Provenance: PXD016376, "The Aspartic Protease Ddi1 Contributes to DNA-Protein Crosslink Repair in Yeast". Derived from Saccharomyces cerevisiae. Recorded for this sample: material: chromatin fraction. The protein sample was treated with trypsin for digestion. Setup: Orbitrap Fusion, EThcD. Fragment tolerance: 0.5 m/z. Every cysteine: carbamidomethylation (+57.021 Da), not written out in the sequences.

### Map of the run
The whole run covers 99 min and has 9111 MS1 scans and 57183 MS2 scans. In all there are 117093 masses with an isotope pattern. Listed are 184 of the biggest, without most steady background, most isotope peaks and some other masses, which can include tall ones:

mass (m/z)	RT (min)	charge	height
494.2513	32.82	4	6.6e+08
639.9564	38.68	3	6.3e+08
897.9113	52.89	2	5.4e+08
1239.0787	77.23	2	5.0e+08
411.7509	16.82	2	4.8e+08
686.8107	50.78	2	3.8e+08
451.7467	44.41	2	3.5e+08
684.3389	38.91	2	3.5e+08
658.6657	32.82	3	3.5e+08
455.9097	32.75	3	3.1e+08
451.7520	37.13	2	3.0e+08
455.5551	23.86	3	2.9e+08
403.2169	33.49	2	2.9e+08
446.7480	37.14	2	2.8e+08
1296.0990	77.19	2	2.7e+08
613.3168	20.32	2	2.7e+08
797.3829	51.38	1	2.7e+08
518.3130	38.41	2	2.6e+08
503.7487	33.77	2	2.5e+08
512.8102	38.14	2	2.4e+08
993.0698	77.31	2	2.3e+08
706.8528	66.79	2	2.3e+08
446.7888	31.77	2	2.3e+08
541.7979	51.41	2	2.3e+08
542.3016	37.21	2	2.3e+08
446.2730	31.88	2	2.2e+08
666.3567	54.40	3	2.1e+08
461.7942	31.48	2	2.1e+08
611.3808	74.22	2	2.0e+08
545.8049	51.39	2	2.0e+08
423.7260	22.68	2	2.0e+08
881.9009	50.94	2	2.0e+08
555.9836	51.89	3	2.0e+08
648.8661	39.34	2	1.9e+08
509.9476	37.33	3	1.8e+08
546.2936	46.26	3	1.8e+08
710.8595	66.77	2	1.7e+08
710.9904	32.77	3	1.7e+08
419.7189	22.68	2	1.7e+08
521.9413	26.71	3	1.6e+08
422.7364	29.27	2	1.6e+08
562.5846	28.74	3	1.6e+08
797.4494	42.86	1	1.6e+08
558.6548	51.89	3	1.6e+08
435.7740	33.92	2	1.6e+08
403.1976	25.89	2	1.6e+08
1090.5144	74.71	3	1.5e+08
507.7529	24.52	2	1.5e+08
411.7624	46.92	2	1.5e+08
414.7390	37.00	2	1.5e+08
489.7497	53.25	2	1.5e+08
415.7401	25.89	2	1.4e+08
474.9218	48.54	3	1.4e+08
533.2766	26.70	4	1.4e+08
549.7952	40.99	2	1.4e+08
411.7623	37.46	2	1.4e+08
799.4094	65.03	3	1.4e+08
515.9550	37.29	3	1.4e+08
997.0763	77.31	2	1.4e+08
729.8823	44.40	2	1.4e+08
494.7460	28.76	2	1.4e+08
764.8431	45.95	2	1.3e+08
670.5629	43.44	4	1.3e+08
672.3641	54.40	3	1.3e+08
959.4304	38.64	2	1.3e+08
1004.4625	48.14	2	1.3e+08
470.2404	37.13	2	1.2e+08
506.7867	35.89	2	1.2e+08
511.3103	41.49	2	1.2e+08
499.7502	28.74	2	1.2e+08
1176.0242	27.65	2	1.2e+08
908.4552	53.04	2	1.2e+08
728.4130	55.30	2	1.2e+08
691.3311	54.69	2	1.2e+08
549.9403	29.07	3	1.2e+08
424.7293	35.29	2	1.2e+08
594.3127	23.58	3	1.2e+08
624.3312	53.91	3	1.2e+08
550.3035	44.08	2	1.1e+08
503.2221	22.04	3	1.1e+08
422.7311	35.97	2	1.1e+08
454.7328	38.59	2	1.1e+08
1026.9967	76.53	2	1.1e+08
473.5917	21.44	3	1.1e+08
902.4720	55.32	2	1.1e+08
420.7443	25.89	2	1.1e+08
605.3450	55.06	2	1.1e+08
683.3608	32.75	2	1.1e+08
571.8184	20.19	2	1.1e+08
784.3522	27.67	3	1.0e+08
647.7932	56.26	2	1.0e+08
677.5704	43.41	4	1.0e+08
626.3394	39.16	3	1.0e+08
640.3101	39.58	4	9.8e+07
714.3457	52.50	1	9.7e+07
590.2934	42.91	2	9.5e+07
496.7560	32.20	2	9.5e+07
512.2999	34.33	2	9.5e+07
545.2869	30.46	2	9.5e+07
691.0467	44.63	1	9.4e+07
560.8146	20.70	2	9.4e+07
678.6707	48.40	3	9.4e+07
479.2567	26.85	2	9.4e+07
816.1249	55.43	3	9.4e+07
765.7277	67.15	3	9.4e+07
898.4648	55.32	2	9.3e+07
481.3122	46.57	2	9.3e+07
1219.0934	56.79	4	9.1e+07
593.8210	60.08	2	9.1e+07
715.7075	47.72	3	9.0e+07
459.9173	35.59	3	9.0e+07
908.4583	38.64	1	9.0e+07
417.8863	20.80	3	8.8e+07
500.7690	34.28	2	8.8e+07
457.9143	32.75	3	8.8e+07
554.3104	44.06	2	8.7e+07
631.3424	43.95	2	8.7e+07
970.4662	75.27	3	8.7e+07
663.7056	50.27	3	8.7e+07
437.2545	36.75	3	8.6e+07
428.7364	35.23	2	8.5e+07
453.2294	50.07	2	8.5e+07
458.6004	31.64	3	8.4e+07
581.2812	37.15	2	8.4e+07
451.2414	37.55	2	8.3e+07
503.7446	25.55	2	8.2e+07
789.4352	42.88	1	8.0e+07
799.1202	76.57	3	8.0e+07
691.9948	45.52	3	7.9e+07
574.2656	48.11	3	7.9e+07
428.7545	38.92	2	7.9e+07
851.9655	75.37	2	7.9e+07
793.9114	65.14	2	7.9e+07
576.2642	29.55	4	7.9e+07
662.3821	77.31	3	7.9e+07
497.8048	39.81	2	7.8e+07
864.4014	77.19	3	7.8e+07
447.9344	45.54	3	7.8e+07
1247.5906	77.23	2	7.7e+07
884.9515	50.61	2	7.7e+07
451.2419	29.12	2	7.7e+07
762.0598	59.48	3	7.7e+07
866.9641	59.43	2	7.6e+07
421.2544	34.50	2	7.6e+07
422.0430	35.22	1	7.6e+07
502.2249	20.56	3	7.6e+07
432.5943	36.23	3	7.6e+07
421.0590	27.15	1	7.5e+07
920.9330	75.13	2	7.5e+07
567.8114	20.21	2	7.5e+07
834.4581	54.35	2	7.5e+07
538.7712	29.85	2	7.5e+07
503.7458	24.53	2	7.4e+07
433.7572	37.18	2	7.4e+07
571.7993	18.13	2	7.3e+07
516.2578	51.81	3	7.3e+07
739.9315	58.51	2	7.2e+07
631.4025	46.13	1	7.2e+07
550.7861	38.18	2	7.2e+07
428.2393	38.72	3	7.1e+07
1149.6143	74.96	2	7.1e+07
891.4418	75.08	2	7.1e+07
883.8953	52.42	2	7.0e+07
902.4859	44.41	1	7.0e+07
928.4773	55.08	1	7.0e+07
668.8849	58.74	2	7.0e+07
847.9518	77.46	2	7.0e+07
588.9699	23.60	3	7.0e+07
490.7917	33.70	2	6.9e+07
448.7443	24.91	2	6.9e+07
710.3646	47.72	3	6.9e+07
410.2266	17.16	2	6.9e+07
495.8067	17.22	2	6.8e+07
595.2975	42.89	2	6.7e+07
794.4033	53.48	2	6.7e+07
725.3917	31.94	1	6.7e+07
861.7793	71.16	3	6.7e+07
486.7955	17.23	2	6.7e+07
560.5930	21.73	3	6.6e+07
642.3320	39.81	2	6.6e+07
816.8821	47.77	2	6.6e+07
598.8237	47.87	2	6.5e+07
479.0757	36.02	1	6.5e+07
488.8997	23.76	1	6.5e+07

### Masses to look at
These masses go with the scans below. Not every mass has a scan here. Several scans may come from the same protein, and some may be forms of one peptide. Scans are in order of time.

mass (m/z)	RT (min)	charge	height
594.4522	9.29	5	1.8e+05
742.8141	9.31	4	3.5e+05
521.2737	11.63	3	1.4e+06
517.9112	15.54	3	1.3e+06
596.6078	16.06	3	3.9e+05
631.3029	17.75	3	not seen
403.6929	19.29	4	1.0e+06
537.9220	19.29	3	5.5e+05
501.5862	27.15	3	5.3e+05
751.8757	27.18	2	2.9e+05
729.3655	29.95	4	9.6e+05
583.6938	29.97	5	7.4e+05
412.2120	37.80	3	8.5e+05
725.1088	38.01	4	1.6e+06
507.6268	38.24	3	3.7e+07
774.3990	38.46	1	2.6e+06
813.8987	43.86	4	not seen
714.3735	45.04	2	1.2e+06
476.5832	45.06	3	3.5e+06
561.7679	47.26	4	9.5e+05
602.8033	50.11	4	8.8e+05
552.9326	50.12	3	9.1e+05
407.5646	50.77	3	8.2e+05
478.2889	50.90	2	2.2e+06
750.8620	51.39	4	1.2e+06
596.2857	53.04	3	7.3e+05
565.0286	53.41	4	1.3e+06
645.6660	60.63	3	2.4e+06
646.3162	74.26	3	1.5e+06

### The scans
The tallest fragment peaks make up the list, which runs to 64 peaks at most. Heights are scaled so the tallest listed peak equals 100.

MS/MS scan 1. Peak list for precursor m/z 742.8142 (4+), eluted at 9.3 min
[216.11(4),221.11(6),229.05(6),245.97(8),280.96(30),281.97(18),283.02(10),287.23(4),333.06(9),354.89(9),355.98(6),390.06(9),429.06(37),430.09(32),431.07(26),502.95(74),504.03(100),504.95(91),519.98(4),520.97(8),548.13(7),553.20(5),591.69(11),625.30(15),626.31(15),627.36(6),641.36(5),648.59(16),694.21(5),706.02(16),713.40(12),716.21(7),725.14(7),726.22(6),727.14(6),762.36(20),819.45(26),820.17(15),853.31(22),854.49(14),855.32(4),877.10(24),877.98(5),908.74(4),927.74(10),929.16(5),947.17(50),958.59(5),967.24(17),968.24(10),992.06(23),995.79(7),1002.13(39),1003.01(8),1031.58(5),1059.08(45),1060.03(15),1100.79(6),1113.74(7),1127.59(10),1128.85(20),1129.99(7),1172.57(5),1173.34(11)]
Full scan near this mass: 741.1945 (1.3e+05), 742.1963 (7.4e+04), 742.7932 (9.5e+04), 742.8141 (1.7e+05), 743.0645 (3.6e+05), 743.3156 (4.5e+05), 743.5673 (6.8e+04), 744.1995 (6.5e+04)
Plausible peptides:
  NNSGYYHNSYDNNNNSNNPGSNSHRK - 0.99
From: Protein SSD1 (SSD1, P24276)
Interpreted peaks:
mz,ion
229.05,b2
245.97,c2
287.23,z2
333.06,c3
390.06,c4
553.20,c5
625.30,z5
641.36,y5
713.40,y13(2+)
716.21,c6
762.36,z14(2+)
819.45,z15(2+)
853.31,c7
877.10,z16(2+)
947.17,c25(3+) or z25(3+)
967.24,c8
1002.13,z18(2+)
1059.08,z19(2+)
1127.59,z20(2+)

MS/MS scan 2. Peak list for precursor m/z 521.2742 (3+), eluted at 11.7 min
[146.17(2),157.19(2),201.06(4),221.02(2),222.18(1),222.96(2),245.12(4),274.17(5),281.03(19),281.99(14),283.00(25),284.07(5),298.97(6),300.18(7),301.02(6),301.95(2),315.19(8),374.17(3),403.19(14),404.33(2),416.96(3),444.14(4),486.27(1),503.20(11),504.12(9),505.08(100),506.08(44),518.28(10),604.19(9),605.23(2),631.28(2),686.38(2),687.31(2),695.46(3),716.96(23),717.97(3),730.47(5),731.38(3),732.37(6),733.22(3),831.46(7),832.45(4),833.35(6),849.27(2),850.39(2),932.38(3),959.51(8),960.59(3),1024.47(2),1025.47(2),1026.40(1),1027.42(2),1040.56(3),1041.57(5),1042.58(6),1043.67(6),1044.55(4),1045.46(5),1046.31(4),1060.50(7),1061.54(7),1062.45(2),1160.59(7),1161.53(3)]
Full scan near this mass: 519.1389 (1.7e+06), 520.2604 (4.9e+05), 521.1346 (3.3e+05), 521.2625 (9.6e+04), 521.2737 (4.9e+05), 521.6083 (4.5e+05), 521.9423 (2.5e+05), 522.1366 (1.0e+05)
Plausible peptides:
  KKEDLVTQTEENK - 0.99
From: Uncharacterized protein YGR130C (YGR130C, P53278)
Interpreted peaks:
mz,ion
146.17,c1
245.12,z2
274.17,c2
374.17,z3
403.19,c3
503.20,z4
518.28,c4
604.19,z5
716.96,c12(2+)
730.47,c6
732.37,z6
831.46,c7
833.35,z7
932.38,z8
959.51,c8
1045.46,z9
1160.59,z10

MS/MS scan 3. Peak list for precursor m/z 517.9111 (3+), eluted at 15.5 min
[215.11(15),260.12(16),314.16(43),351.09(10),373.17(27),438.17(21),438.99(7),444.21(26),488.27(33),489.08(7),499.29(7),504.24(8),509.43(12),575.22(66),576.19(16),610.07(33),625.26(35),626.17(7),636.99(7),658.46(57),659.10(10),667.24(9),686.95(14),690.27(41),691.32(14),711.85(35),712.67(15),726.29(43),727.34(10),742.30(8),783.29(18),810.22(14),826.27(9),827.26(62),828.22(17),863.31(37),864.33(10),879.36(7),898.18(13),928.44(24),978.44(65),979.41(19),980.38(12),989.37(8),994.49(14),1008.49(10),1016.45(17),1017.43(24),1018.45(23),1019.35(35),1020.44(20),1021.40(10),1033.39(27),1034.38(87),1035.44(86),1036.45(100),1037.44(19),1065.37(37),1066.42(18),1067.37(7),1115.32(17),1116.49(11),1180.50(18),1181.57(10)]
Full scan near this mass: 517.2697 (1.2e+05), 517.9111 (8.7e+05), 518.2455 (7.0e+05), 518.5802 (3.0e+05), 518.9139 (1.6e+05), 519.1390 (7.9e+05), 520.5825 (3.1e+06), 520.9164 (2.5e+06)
Plausible peptides:
  YGLSHDHTHDEIK - 0.99
From: Zinc-regulated transporter 1 (ZRT1, P32804)
Interpreted peaks:
mz,ion
260.12,y2
351.09,c3
373.17,z3
438.17,c4
488.27,z4
504.24,y4
575.22,c5
610.07,y10(2+)
625.26,z5
658.46,z11(2+)
686.95,z12(2+)
690.27,c6
711.85,c12(2+)
726.29,z6
742.30,y6
810.22,b7
827.26,c7
863.31,z7
879.36,y7
928.44,c8
978.44,z8
994.49,y8
1065.37,c9
1115.32,z9
1180.50,c10

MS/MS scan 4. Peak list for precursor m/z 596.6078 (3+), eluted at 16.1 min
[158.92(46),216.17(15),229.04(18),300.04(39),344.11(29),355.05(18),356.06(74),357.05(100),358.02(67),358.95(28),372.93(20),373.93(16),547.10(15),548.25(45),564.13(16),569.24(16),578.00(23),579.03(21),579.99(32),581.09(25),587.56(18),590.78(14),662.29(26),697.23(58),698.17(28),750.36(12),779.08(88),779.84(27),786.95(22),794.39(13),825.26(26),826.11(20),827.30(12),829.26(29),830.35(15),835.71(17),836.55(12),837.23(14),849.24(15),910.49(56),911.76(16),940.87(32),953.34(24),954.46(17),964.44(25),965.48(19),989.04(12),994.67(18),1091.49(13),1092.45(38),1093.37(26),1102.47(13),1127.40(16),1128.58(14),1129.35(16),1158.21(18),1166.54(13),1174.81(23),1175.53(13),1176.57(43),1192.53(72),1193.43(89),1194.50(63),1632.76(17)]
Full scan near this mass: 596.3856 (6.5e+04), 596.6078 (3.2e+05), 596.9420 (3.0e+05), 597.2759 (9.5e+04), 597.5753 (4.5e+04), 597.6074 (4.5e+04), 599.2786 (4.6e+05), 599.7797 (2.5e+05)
Plausible peptides:
  NTAIMNSSQQESHANR - 0.99
From: Telomere length regulator protein RIF1 (RIF1, P29539)
Interpreted peaks:
mz,ion
158.92,z1
216.17,b2
344.11,z3
548.25,c5
564.13,z10(2+)
662.29,c6
697.23,z6
750.36,b14(2+)
779.08,z14(2+)
786.95,y14(2+)
825.26,z7
829.26,z15(2+)
837.23,y15(2+)
953.34,z8
964.44,c9
1092.45,c10
1127.40,z10

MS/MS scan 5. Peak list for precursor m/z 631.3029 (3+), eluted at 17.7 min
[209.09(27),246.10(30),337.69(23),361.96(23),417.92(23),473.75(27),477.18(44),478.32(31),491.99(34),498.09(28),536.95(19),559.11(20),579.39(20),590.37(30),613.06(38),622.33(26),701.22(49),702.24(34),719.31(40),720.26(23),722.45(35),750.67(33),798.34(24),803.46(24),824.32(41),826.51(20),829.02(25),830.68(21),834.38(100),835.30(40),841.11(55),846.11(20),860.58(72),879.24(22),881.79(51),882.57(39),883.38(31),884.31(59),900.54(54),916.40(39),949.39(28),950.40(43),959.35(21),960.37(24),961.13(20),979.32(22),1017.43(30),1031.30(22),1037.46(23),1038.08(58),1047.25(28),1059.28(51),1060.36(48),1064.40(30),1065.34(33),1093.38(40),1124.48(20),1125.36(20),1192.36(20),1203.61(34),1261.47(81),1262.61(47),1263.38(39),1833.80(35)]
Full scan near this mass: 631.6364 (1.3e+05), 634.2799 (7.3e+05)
Plausible peptides:
  YKAPLEDDDKKPDDDK - 0.98
From: 26S proteasome regulatory subunit 7 homolog (RPT1, P33299)
Interpreted peaks:
mz,ion
246.10,z2
477.18,c4
491.99,y4
590.37,c5
701.22,z6
719.31,c6
824.32,c14(2+)
834.38,c7
881.79,c15(2+)
949.39,c8
960.37,y8
1059.28,z9
1064.40,c9
1192.36,c10

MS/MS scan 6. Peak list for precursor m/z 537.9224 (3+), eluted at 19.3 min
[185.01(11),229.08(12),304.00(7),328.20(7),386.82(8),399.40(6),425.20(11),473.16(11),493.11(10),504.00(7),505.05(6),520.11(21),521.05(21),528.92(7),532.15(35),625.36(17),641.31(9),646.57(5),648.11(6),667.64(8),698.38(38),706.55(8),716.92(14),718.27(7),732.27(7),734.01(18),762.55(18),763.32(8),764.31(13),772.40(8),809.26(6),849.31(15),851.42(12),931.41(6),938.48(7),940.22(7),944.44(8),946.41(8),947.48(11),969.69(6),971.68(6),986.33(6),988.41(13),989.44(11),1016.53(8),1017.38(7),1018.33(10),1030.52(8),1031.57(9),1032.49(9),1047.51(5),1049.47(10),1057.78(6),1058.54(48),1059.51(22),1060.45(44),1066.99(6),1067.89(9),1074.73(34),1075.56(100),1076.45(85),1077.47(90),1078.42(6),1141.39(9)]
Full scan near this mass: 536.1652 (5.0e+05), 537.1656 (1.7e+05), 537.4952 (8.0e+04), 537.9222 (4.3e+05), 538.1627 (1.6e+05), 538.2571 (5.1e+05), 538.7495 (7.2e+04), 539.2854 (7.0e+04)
Plausible peptides:
  EASPAQYSHSLHER - 0.95
From: Valine/tyrosine/tryptophan amino-acid permease 1 (TAT1, P38085)
Interpreted peaks:
mz,ion
425.20,z3
473.16,c5
532.15,prec-H2O(3+)
625.36,z5
641.31,y5
698.38,z12(2+)
706.55,y12(2+)
734.01,z13(2+)
762.55,z6
764.31,c7
849.31,z7
851.42,c8
988.41,c9
1058.54,b10
1075.56,c10

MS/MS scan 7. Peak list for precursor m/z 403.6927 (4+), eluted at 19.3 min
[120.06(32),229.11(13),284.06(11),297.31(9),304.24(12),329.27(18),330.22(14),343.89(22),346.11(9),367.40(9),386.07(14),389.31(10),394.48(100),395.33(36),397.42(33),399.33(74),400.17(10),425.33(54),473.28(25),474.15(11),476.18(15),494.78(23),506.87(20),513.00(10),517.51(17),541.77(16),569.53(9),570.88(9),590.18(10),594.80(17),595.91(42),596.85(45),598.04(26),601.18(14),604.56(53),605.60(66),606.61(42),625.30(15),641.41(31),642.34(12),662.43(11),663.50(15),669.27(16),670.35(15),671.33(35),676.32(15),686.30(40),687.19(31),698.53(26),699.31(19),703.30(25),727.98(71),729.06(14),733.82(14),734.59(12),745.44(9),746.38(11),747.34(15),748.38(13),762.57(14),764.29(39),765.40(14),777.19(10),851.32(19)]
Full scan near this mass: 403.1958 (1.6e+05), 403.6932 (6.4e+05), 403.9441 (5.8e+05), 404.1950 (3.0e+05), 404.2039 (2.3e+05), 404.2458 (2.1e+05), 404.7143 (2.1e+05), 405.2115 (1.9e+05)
Same neutral mass as scan 6, in a different charge state and at about the same time. Recurring here: scan 6's c5, c7, c8, y5, z5, z6 and z12(2+).
Plausible peptides:
  EASPAQYSHSLHER - 0.99
From: Valine/tyrosine/tryptophan amino-acid permease 1 (TAT1, P38085)
Interpreted peaks:
mz,ion
304.24,y2
399.33,prec-H2O(4+)
425.33,z3 or z7(2+)
473.28,c5
494.78,c9(2+)
506.87,z8(2+)
570.88,z9(2+)
594.80,c11(2+)
601.18,c6
625.30,z5
641.41,y5
698.53,z12(2+)
727.98,c13(2+)
747.34,b7
762.57,z6
764.29,c7
851.32,c8

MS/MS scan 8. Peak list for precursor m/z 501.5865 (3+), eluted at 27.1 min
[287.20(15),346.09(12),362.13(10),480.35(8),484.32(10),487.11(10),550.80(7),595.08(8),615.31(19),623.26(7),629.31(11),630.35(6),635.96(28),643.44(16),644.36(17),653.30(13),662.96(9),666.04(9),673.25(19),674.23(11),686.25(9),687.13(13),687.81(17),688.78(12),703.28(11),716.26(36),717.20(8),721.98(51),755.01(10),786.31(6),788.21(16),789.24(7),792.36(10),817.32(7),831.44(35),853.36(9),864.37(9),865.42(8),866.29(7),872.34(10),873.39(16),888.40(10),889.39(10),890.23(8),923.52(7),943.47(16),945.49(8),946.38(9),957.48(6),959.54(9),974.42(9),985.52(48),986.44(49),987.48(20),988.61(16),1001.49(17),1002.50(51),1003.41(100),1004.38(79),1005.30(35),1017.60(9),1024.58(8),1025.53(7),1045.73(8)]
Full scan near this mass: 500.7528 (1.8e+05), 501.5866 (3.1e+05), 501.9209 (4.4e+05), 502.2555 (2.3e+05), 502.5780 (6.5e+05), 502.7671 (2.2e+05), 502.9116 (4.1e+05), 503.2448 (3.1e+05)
Plausible peptides:
  DTRPQTDDVLNTK - 0.99
From: ATP-dependent RNA helicase DHH1 (DHH1, P39517)
Interpreted peaks:
mz,ion
346.09,z3
362.13,y3
487.11,c4
615.31,c5
635.96,z11(2+)
673.25,z6
686.25,z12(2+)
716.26,c6
788.21,z7
831.44,c7
889.39,z8
946.38,c8
1017.60,z9

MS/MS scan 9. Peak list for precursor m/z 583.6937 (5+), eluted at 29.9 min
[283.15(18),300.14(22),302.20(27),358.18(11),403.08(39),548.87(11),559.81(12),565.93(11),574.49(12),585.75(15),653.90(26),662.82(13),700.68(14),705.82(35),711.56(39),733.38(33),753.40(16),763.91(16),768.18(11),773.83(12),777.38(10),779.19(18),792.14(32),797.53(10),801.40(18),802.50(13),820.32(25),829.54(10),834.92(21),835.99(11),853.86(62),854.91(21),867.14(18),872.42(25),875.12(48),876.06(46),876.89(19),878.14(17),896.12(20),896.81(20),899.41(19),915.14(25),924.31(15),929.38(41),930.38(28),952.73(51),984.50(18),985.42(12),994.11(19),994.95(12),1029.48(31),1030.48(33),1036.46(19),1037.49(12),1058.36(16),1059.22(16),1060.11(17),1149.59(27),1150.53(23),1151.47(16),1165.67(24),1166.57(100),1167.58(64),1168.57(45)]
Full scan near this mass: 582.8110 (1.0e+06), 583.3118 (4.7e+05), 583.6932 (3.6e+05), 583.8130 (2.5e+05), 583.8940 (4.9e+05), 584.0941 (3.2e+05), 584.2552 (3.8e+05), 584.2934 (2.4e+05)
Plausible peptides:
  QRQELEEQAHQAQLDHEQQITQVK - 0.90
From: Uncharacterized protein YGR130C (YGR130C, P53278)
Interpreted peaks:
mz,ion
302.20,c2
358.18,z3
733.38,c12(2+)
792.14,y20(3+)
797.53,c13(2+)
801.40,c6
853.86,c14(2+)
929.38,z16(2+) or c23(3+)
1058.36,c8 or z18(2+)

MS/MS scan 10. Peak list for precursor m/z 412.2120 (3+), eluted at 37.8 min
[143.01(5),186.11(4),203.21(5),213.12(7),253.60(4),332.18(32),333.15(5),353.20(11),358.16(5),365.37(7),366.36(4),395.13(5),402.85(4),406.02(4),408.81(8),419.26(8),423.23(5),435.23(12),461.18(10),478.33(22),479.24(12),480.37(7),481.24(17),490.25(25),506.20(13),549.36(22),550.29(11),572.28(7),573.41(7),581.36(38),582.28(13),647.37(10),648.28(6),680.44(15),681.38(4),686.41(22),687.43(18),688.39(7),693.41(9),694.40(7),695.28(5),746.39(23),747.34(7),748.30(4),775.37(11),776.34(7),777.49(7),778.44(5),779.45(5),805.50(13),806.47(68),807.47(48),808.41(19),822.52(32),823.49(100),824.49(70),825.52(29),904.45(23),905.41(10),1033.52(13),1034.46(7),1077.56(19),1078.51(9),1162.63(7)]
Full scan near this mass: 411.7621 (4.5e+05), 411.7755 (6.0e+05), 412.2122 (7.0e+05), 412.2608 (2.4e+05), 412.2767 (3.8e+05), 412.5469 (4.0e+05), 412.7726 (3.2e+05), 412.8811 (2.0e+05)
Plausible peptides:
  GKEEWVSPFR - 0.99
From: Uncharacterized protein YGR130C (YGR130C, P53278)
Interpreted peaks:
mz,ion
186.11,b2
203.21,c2
332.18,c3
419.26,y3
461.18,c4
490.25,z4
506.20,y4
581.36,z9(2+)
647.37,c5
746.39,c6
775.37,z6
904.45,z7
1033.52,z8
1077.56,c9

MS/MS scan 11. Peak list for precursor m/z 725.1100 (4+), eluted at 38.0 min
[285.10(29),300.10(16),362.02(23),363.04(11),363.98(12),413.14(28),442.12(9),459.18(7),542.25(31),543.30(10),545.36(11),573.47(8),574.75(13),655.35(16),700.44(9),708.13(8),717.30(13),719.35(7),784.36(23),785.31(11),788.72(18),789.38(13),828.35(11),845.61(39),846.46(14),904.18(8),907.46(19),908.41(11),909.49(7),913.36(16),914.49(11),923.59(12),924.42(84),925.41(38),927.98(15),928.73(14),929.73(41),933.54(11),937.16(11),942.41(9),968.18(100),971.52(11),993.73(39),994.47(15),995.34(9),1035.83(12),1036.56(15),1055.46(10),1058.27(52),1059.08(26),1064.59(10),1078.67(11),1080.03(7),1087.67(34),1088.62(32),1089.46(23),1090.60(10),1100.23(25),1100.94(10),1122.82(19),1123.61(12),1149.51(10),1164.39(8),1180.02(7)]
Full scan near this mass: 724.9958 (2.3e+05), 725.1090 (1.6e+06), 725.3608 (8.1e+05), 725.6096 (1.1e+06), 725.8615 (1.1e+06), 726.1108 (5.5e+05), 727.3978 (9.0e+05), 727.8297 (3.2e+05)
Compared with scan 9, the neutral mass is about 17.02 Da lighter. Moved by the same mass, divided by the ion's charge: that scan's c2 to 285.10, c6 to 784.36, c14(2+) to 845.61.
Plausible peptides:
  (pyro)-QRQELEEQAHQAQLDHEQQITQVK - 0.99
From: Uncharacterized protein YGR130C (YGR130C, P53278)
Interpreted peaks:
mz,ion
285.10,c2
413.14,c3
459.18,z4
542.25,c4
655.35,c5
700.44,z6
784.36,c6
828.35,z7
845.61,c14(2+)
913.36,c7
924.42,z23(3+)
929.73,y23(3+) or z16(2+)
971.52,c16(2+)
993.73,z17(2+)
1058.27,z18(2+)
1100.23,c18(2+)

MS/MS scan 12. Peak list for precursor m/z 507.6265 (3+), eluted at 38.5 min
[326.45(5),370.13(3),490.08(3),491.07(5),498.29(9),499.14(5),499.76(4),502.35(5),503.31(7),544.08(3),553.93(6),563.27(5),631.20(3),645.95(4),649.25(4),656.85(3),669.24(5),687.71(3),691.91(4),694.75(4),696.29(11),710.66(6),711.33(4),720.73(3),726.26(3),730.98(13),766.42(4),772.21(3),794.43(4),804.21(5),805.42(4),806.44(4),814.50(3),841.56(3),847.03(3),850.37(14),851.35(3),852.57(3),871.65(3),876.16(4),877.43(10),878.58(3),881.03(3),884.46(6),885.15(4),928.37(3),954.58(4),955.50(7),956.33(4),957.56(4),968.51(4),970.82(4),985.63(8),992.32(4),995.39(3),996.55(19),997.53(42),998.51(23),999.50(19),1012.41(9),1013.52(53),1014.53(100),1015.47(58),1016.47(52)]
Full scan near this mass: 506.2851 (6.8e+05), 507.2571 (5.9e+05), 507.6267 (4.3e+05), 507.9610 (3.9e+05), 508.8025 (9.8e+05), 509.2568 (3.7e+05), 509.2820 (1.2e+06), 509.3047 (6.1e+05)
Plausible peptides: unassigned

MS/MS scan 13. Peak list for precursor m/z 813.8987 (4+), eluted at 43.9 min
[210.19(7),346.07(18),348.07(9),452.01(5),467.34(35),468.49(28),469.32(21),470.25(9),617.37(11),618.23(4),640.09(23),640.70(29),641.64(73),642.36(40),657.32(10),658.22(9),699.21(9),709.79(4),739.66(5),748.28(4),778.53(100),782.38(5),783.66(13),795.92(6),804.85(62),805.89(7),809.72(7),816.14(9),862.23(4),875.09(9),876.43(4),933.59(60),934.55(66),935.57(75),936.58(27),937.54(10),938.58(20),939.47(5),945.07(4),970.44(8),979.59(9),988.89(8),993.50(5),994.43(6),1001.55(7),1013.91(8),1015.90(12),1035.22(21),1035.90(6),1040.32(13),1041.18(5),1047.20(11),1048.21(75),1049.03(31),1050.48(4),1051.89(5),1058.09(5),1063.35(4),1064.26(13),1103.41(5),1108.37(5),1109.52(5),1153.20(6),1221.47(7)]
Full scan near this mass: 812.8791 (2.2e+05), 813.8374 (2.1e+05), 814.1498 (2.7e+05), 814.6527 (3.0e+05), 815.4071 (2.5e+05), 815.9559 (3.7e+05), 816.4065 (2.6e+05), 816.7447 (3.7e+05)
Plausible peptides:
  SHIDVVNEQTQLPVSFQEHVSSGTTNSSPK - 0.70
  anything else - 0.30
From: Protein WHI4 (WHI4, Q07655), if the peptide is right
Interpreted peaks:
mz,ion
862.23,z9
970.44,c17(2+)
1035.22,c18(2+)
1047.20,y11-NH3
1048.21,z11
1064.26,y11

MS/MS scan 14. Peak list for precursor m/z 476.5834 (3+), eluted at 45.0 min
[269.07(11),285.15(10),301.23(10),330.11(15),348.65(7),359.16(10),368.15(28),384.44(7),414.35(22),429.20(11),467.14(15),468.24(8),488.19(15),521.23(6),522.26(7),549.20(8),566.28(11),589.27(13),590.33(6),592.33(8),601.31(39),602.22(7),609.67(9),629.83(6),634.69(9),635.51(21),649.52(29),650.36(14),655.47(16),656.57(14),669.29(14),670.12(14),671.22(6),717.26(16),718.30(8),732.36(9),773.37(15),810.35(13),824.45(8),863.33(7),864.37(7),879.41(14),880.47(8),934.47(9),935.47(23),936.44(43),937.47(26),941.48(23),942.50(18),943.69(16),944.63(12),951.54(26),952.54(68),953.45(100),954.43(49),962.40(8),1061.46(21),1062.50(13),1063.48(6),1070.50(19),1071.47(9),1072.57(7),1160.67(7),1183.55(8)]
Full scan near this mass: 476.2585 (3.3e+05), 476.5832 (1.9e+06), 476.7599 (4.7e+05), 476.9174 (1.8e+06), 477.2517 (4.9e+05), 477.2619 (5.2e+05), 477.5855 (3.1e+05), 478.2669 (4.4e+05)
Plausible peptides:
  NHVVVFMPEIDK - 0.99
From: CTP synthase 1 (URA7, P28274)
Interpreted peaks:
mz,ion
269.07,c2
359.16,z3
368.15,c3
414.35,b7(2+)
467.14,c4
488.19,z4
521.23,a5
549.20,b5
566.28,c5
589.27,y10(2+)
592.33,c10(2+)
601.31,y5
649.52,z11(2+)
732.36,y6
863.33,z7
879.41,y7
941.48,c8
962.40,z8
1061.46,z9
1070.50,c9
1160.67,z10
1183.55,c10

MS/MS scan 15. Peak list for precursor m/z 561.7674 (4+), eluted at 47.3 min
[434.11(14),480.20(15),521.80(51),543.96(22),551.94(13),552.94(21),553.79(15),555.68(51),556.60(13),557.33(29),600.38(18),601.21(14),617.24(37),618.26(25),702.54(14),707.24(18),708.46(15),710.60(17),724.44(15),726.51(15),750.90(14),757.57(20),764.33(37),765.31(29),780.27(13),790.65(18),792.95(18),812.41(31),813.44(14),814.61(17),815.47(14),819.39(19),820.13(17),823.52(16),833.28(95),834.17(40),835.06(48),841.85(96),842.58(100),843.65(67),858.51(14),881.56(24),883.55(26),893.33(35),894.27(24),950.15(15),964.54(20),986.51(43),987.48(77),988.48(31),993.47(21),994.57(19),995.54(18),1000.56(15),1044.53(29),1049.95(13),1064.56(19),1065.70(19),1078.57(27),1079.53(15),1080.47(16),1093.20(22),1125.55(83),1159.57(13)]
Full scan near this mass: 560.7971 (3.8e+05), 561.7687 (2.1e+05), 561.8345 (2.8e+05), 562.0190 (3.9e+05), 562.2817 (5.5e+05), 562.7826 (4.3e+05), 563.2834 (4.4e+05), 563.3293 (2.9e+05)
Plausible peptides:
  EWFHDTLVNDPNIYHTSR - 0.98
From: Protein transport protein SEC1 (SEC1, P30619)
Interpreted peaks:
mz,ion
480.20,c3
543.96,z9(2+)
551.94,y9(2+)
617.24,c4
757.57,z13(2+)
833.28,c6
881.56,c14(2+)
883.55,z15(2+)
950.15,c15(2+)
987.48,y8
1000.56,c16(2+) or a8
1049.95,z17(2+)
1159.57,c9

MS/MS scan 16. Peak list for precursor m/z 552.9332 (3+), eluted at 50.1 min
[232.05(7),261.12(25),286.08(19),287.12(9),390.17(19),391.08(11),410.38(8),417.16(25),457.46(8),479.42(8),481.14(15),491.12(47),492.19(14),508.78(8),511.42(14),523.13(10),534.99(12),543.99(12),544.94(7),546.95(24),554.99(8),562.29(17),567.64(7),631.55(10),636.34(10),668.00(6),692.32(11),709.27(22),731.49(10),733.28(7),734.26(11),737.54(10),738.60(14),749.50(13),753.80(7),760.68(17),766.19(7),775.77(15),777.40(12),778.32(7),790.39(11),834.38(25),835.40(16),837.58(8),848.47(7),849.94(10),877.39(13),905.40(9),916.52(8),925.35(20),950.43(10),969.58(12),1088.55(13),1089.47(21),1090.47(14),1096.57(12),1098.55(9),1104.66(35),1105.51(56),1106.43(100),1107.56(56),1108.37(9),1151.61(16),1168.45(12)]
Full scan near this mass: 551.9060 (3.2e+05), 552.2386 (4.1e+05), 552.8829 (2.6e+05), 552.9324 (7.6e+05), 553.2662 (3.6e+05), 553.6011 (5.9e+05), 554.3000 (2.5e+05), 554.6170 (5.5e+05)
Plausible peptides:
  SRETAFDTLICMGR - 0.99
From: Ribosomal RNA-processing protein 12 (RRP12, Q12754)
Interpreted peaks:
mz,ion
232.05,y2
261.12,c2
390.17,c3
491.12,c4
511.42,b9(2+)
523.13,y4
546.95,prec-H2O(3+)
562.29,c5
636.34,y5
692.32,b6
709.27,c6
733.28,z6
777.40,z13(2+)
834.38,z7
925.35,c8
1096.57,z9
1151.61,c10

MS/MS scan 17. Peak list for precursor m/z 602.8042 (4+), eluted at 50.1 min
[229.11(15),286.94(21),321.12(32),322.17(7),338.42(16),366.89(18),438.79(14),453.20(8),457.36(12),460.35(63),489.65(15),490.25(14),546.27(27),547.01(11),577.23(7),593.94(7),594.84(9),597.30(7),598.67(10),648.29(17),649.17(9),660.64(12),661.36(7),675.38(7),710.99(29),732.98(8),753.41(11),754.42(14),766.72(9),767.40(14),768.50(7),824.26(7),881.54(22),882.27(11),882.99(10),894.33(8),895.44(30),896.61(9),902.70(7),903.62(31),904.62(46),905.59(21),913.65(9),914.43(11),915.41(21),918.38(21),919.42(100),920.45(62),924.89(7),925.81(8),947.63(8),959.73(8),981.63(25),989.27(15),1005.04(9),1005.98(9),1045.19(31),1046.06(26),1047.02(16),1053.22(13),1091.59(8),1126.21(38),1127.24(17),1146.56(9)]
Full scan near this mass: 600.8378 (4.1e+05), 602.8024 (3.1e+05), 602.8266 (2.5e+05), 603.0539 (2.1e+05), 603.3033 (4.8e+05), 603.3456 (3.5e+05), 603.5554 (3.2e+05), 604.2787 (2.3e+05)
Plausible peptides:
  FRKPEGVFLDITEPDSIECR - 0.99
From: NAD-dependent malic enzyme, mitochondrial (MAE1, P36013)
Interpreted peaks:
mz,ion
321.12,c2
546.27,c4
577.23,y4
648.29,z5
660.64,c11(2+)
675.38,c5
710.99,c12(2+)
881.54,c15(2+)
989.27,z8
1045.19,z18(2+)
1053.22,y18(2+)
1091.59,c9
1126.21,c19(2+)

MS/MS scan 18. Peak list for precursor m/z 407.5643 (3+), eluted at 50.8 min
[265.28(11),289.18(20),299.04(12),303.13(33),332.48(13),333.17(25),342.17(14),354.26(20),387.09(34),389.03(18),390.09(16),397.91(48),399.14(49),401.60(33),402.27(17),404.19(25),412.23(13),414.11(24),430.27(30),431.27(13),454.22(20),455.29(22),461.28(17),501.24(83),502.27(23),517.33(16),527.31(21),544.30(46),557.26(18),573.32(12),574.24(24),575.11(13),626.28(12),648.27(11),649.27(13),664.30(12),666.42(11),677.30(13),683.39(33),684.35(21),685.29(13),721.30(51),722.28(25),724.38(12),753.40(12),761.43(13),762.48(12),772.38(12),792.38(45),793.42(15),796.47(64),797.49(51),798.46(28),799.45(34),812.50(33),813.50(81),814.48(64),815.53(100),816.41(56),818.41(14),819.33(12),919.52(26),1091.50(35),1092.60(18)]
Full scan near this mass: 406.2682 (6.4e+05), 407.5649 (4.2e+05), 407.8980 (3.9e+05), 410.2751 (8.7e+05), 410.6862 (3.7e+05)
Plausible peptides:
  ERTGIFALWK - 0.99
From: Uncharacterized protein YGR130C (YGR130C, P53278)
Interpreted peaks:
mz,ion
303.13,c2
333.17,y2
387.09,b3
401.60,prec-H2O(3+)
404.19,c3
430.27,z3
461.28,c4
501.24,z4
517.33,y4
557.26,b5
574.24,c5
648.27,z5
664.30,y5
721.30,c6
761.43,z6
792.38,c7
818.41,z7
919.52,z8
1091.50,c9

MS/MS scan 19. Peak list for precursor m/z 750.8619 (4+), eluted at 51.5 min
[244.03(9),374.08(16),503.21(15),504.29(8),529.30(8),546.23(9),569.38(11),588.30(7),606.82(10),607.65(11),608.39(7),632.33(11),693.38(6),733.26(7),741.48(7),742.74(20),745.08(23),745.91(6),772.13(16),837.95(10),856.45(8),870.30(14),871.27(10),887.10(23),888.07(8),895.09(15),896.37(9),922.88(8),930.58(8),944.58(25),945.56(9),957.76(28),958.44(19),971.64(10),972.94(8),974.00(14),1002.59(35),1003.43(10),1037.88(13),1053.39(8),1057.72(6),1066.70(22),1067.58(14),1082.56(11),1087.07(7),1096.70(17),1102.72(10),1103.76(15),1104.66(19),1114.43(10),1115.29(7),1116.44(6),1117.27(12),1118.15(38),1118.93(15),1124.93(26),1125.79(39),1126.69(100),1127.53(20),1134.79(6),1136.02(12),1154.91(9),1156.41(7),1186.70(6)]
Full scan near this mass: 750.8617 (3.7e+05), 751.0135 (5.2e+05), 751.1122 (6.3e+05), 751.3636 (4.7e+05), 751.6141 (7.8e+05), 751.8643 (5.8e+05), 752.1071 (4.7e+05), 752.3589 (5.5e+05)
Plausible peptides:
  DKIEETHEDDMVTIDGVQVHLSTFNK - 0.99
From: Proteasome-interacting protein CIC1 (CIC1, P38779)
Interpreted peaks:
mz,ion
244.03,b2 or y2-NH3
374.08,c3
503.21,c4
632.33,c5
693.38,z6
733.26,c6
772.13,z14(2+) or b13(2+)
870.30,c7
887.10,z16(2+)
895.09,y16(2+) or c15(2+)
944.58,z17(2+)
972.94,c17(2+)
1066.70,z19(2+)
1114.43,c9
1154.91,c20(2+)
1156.41,z10

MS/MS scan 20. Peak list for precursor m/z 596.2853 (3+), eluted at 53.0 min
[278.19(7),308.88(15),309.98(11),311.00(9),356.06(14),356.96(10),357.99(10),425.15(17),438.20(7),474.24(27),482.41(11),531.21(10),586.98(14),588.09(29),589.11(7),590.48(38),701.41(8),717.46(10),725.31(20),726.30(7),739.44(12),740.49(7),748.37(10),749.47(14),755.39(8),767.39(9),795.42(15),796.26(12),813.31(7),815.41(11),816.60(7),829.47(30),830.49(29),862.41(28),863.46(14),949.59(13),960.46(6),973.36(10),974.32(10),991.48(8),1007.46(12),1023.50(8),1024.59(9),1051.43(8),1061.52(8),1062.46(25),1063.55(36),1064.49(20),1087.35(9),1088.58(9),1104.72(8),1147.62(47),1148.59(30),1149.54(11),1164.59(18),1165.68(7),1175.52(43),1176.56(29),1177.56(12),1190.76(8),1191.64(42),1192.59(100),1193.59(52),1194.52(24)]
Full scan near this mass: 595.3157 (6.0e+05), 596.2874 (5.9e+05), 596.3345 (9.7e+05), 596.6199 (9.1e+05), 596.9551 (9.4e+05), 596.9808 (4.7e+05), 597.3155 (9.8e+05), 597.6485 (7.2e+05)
Plausible peptides:
  EYDYHFTNIGGVPFK - 0.90
From: BTB/POZ domain-containing protein YLR108C (YLR108C, Q12259)
Interpreted peaks:
mz,ion
278.19,z2
425.15,c3
474.24,z4
531.21,z5
588.09,c4
590.48,prec-H2O(3+)
701.41,z7
717.46,y7
725.31,c5
748.37,y13(2+)
815.41,z8
829.47,c14(2+) or y14(2+)
973.36,c7
1063.55,z10
1087.35,c8

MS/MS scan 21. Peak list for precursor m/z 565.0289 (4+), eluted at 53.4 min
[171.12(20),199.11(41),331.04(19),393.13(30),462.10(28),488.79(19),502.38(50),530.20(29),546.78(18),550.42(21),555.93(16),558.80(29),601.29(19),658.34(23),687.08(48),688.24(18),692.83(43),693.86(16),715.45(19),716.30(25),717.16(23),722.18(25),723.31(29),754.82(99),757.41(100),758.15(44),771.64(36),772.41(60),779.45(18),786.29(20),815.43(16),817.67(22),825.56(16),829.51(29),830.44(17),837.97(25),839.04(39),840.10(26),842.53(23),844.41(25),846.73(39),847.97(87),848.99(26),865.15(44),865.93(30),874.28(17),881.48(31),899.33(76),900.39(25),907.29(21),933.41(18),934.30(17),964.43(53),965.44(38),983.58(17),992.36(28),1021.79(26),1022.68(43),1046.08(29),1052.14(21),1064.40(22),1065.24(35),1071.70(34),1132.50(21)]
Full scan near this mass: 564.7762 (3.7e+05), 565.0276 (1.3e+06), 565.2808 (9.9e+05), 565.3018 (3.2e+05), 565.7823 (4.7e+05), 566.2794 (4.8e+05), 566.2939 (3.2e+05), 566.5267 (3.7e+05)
Plausible peptides:
  VVDMEPGEFIHTLGDAHVYK - 0.99
From: Thymidylate synthase (CDC21, P06785)
Interpreted peaks:
mz,ion
171.12,a2
199.11,b2
331.04,c3
393.13,z3
462.10,c4
530.20,z4
601.29,z5
687.08,c12(2+) or y18(3+)
692.83,z12(2+)
716.30,z6
757.41,z13(2+)
771.64,c14(2+)
829.51,c15(2+)
842.53,y15(2+)
865.15,c16(2+)
874.28,c8
899.33,z16(2+)
933.41,c17(2+)
964.43,z17(2+)
1064.40,c19(2+)
1071.70,z19(2+)

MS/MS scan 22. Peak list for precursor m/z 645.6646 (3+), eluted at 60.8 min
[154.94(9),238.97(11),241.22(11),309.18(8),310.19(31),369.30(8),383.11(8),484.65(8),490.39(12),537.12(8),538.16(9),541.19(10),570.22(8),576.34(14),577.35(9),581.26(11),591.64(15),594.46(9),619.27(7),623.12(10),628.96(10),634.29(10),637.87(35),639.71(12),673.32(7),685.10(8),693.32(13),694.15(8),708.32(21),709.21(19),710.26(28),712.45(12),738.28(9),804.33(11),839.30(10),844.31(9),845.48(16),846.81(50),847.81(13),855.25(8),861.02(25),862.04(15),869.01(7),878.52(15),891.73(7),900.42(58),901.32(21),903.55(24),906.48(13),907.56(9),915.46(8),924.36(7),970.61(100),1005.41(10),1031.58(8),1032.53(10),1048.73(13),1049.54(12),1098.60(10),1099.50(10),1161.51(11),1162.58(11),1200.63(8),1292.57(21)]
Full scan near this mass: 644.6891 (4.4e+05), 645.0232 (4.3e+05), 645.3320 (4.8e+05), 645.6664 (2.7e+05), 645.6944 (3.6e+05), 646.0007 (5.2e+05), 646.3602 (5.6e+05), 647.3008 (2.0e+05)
Plausible peptides: none found

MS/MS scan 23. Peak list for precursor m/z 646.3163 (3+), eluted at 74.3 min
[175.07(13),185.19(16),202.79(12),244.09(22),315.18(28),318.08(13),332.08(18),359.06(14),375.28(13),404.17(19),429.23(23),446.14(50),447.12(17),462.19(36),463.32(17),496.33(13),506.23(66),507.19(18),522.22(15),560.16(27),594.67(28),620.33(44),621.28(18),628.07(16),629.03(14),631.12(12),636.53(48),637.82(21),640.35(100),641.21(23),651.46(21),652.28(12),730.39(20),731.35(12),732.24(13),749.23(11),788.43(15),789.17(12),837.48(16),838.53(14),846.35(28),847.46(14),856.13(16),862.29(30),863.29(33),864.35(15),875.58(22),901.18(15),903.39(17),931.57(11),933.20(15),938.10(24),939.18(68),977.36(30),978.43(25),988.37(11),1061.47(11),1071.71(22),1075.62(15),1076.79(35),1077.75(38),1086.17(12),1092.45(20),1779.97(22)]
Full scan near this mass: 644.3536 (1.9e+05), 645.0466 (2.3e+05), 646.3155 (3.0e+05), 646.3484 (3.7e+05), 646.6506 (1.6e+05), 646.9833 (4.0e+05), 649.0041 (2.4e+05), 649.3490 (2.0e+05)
Plausible peptides:
  NWQNATMNDLINFISR - 0.99
From: mRNA export factor MEX67 (MEX67, Q99257)
Interpreted peaks:
mz,ion
175.07,y1
244.09,y2-H2O
318.08,c2
359.06,z3
375.28,y3
429.23,b3
446.14,c3
506.23,z4
522.22,y4
560.16,c4
594.67,b10(2+)
620.33,z5
631.12,c5
636.53,y5
640.35,prec-H2O(3+)
651.46,b11(2+)
732.24,c6
749.23,y6
846.35,z7 or b7
862.29,y7
863.29,c7
977.36,c8
1075.62,z9
1092.45,c9
1779.97,c15

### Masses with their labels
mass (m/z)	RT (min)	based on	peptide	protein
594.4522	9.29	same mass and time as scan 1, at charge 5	NNSGYYHNSYDNNNNSNNPGSNSHRK	SSD1
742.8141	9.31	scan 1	NNSGYYHNSYDNNNNSNNPGSNSHRK	SSD1
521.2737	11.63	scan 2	KKEDLVTQTEENK	YGR130C
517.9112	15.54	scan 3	YGLSHDHTHDEIK	ZRT1
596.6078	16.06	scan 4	NTAIMNSSQQESHANR	RIF1
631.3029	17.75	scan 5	YKAPLEDDDKKPDDDK	RPT1
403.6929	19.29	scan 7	EASPAQYSHSLHER	TAT1
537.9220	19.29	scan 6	EASPAQYSHSLHER	TAT1
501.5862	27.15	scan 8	DTRPQTDDVLNTK	DHH1
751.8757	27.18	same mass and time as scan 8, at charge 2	DTRPQTDDVLNTK	DHH1
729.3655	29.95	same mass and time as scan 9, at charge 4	QRQELEEQAHQAQLDHEQQITQVK	YGR130C
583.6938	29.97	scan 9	QRQELEEQAHQAQLDHEQQITQVK	YGR130C
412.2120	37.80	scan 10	GKEEWVSPFR	YGR130C
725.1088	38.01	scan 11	(pyro)-QRQELEEQAHQAQLDHEQQITQVK	YGR130C
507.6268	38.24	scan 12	unknown	-
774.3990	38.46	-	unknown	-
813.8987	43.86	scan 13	SHIDVVNEQTQLPVSFQEHVSSGTTNSSPK (uncertain)	WHI4, if the peptide is right
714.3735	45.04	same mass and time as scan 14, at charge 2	NHVVVFMPEIDK	URA7
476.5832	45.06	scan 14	NHVVVFMPEIDK	URA7
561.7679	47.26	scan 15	EWFHDTLVNDPNIYHTSR	SEC1
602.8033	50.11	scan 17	FRKPEGVFLDITEPDSIECR	MAE1
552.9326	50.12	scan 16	SRETAFDTLICMGR	RRP12
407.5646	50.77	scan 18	ERTGIFALWK	YGR130C
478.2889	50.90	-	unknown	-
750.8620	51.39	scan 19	DKIEETHEDDMVTIDGVQVHLSTFNK	CIC1
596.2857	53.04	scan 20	EYDYHFTNIGGVPFK	YLR108C
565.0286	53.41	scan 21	VVDMEPGEFIHTLGDAHVYK	CDC21
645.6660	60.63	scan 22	unknown	-
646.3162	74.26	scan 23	NWQNATMNDLINFISR	MEX67

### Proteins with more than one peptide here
- Scans 2, 9, 10, 11 and 18: 4 peptides of Uncharacterized protein YGR130C (YGR130C, P53278). These scans cover residues 49-58, 371-380, 592-604 and 690-713 of its 816 residues.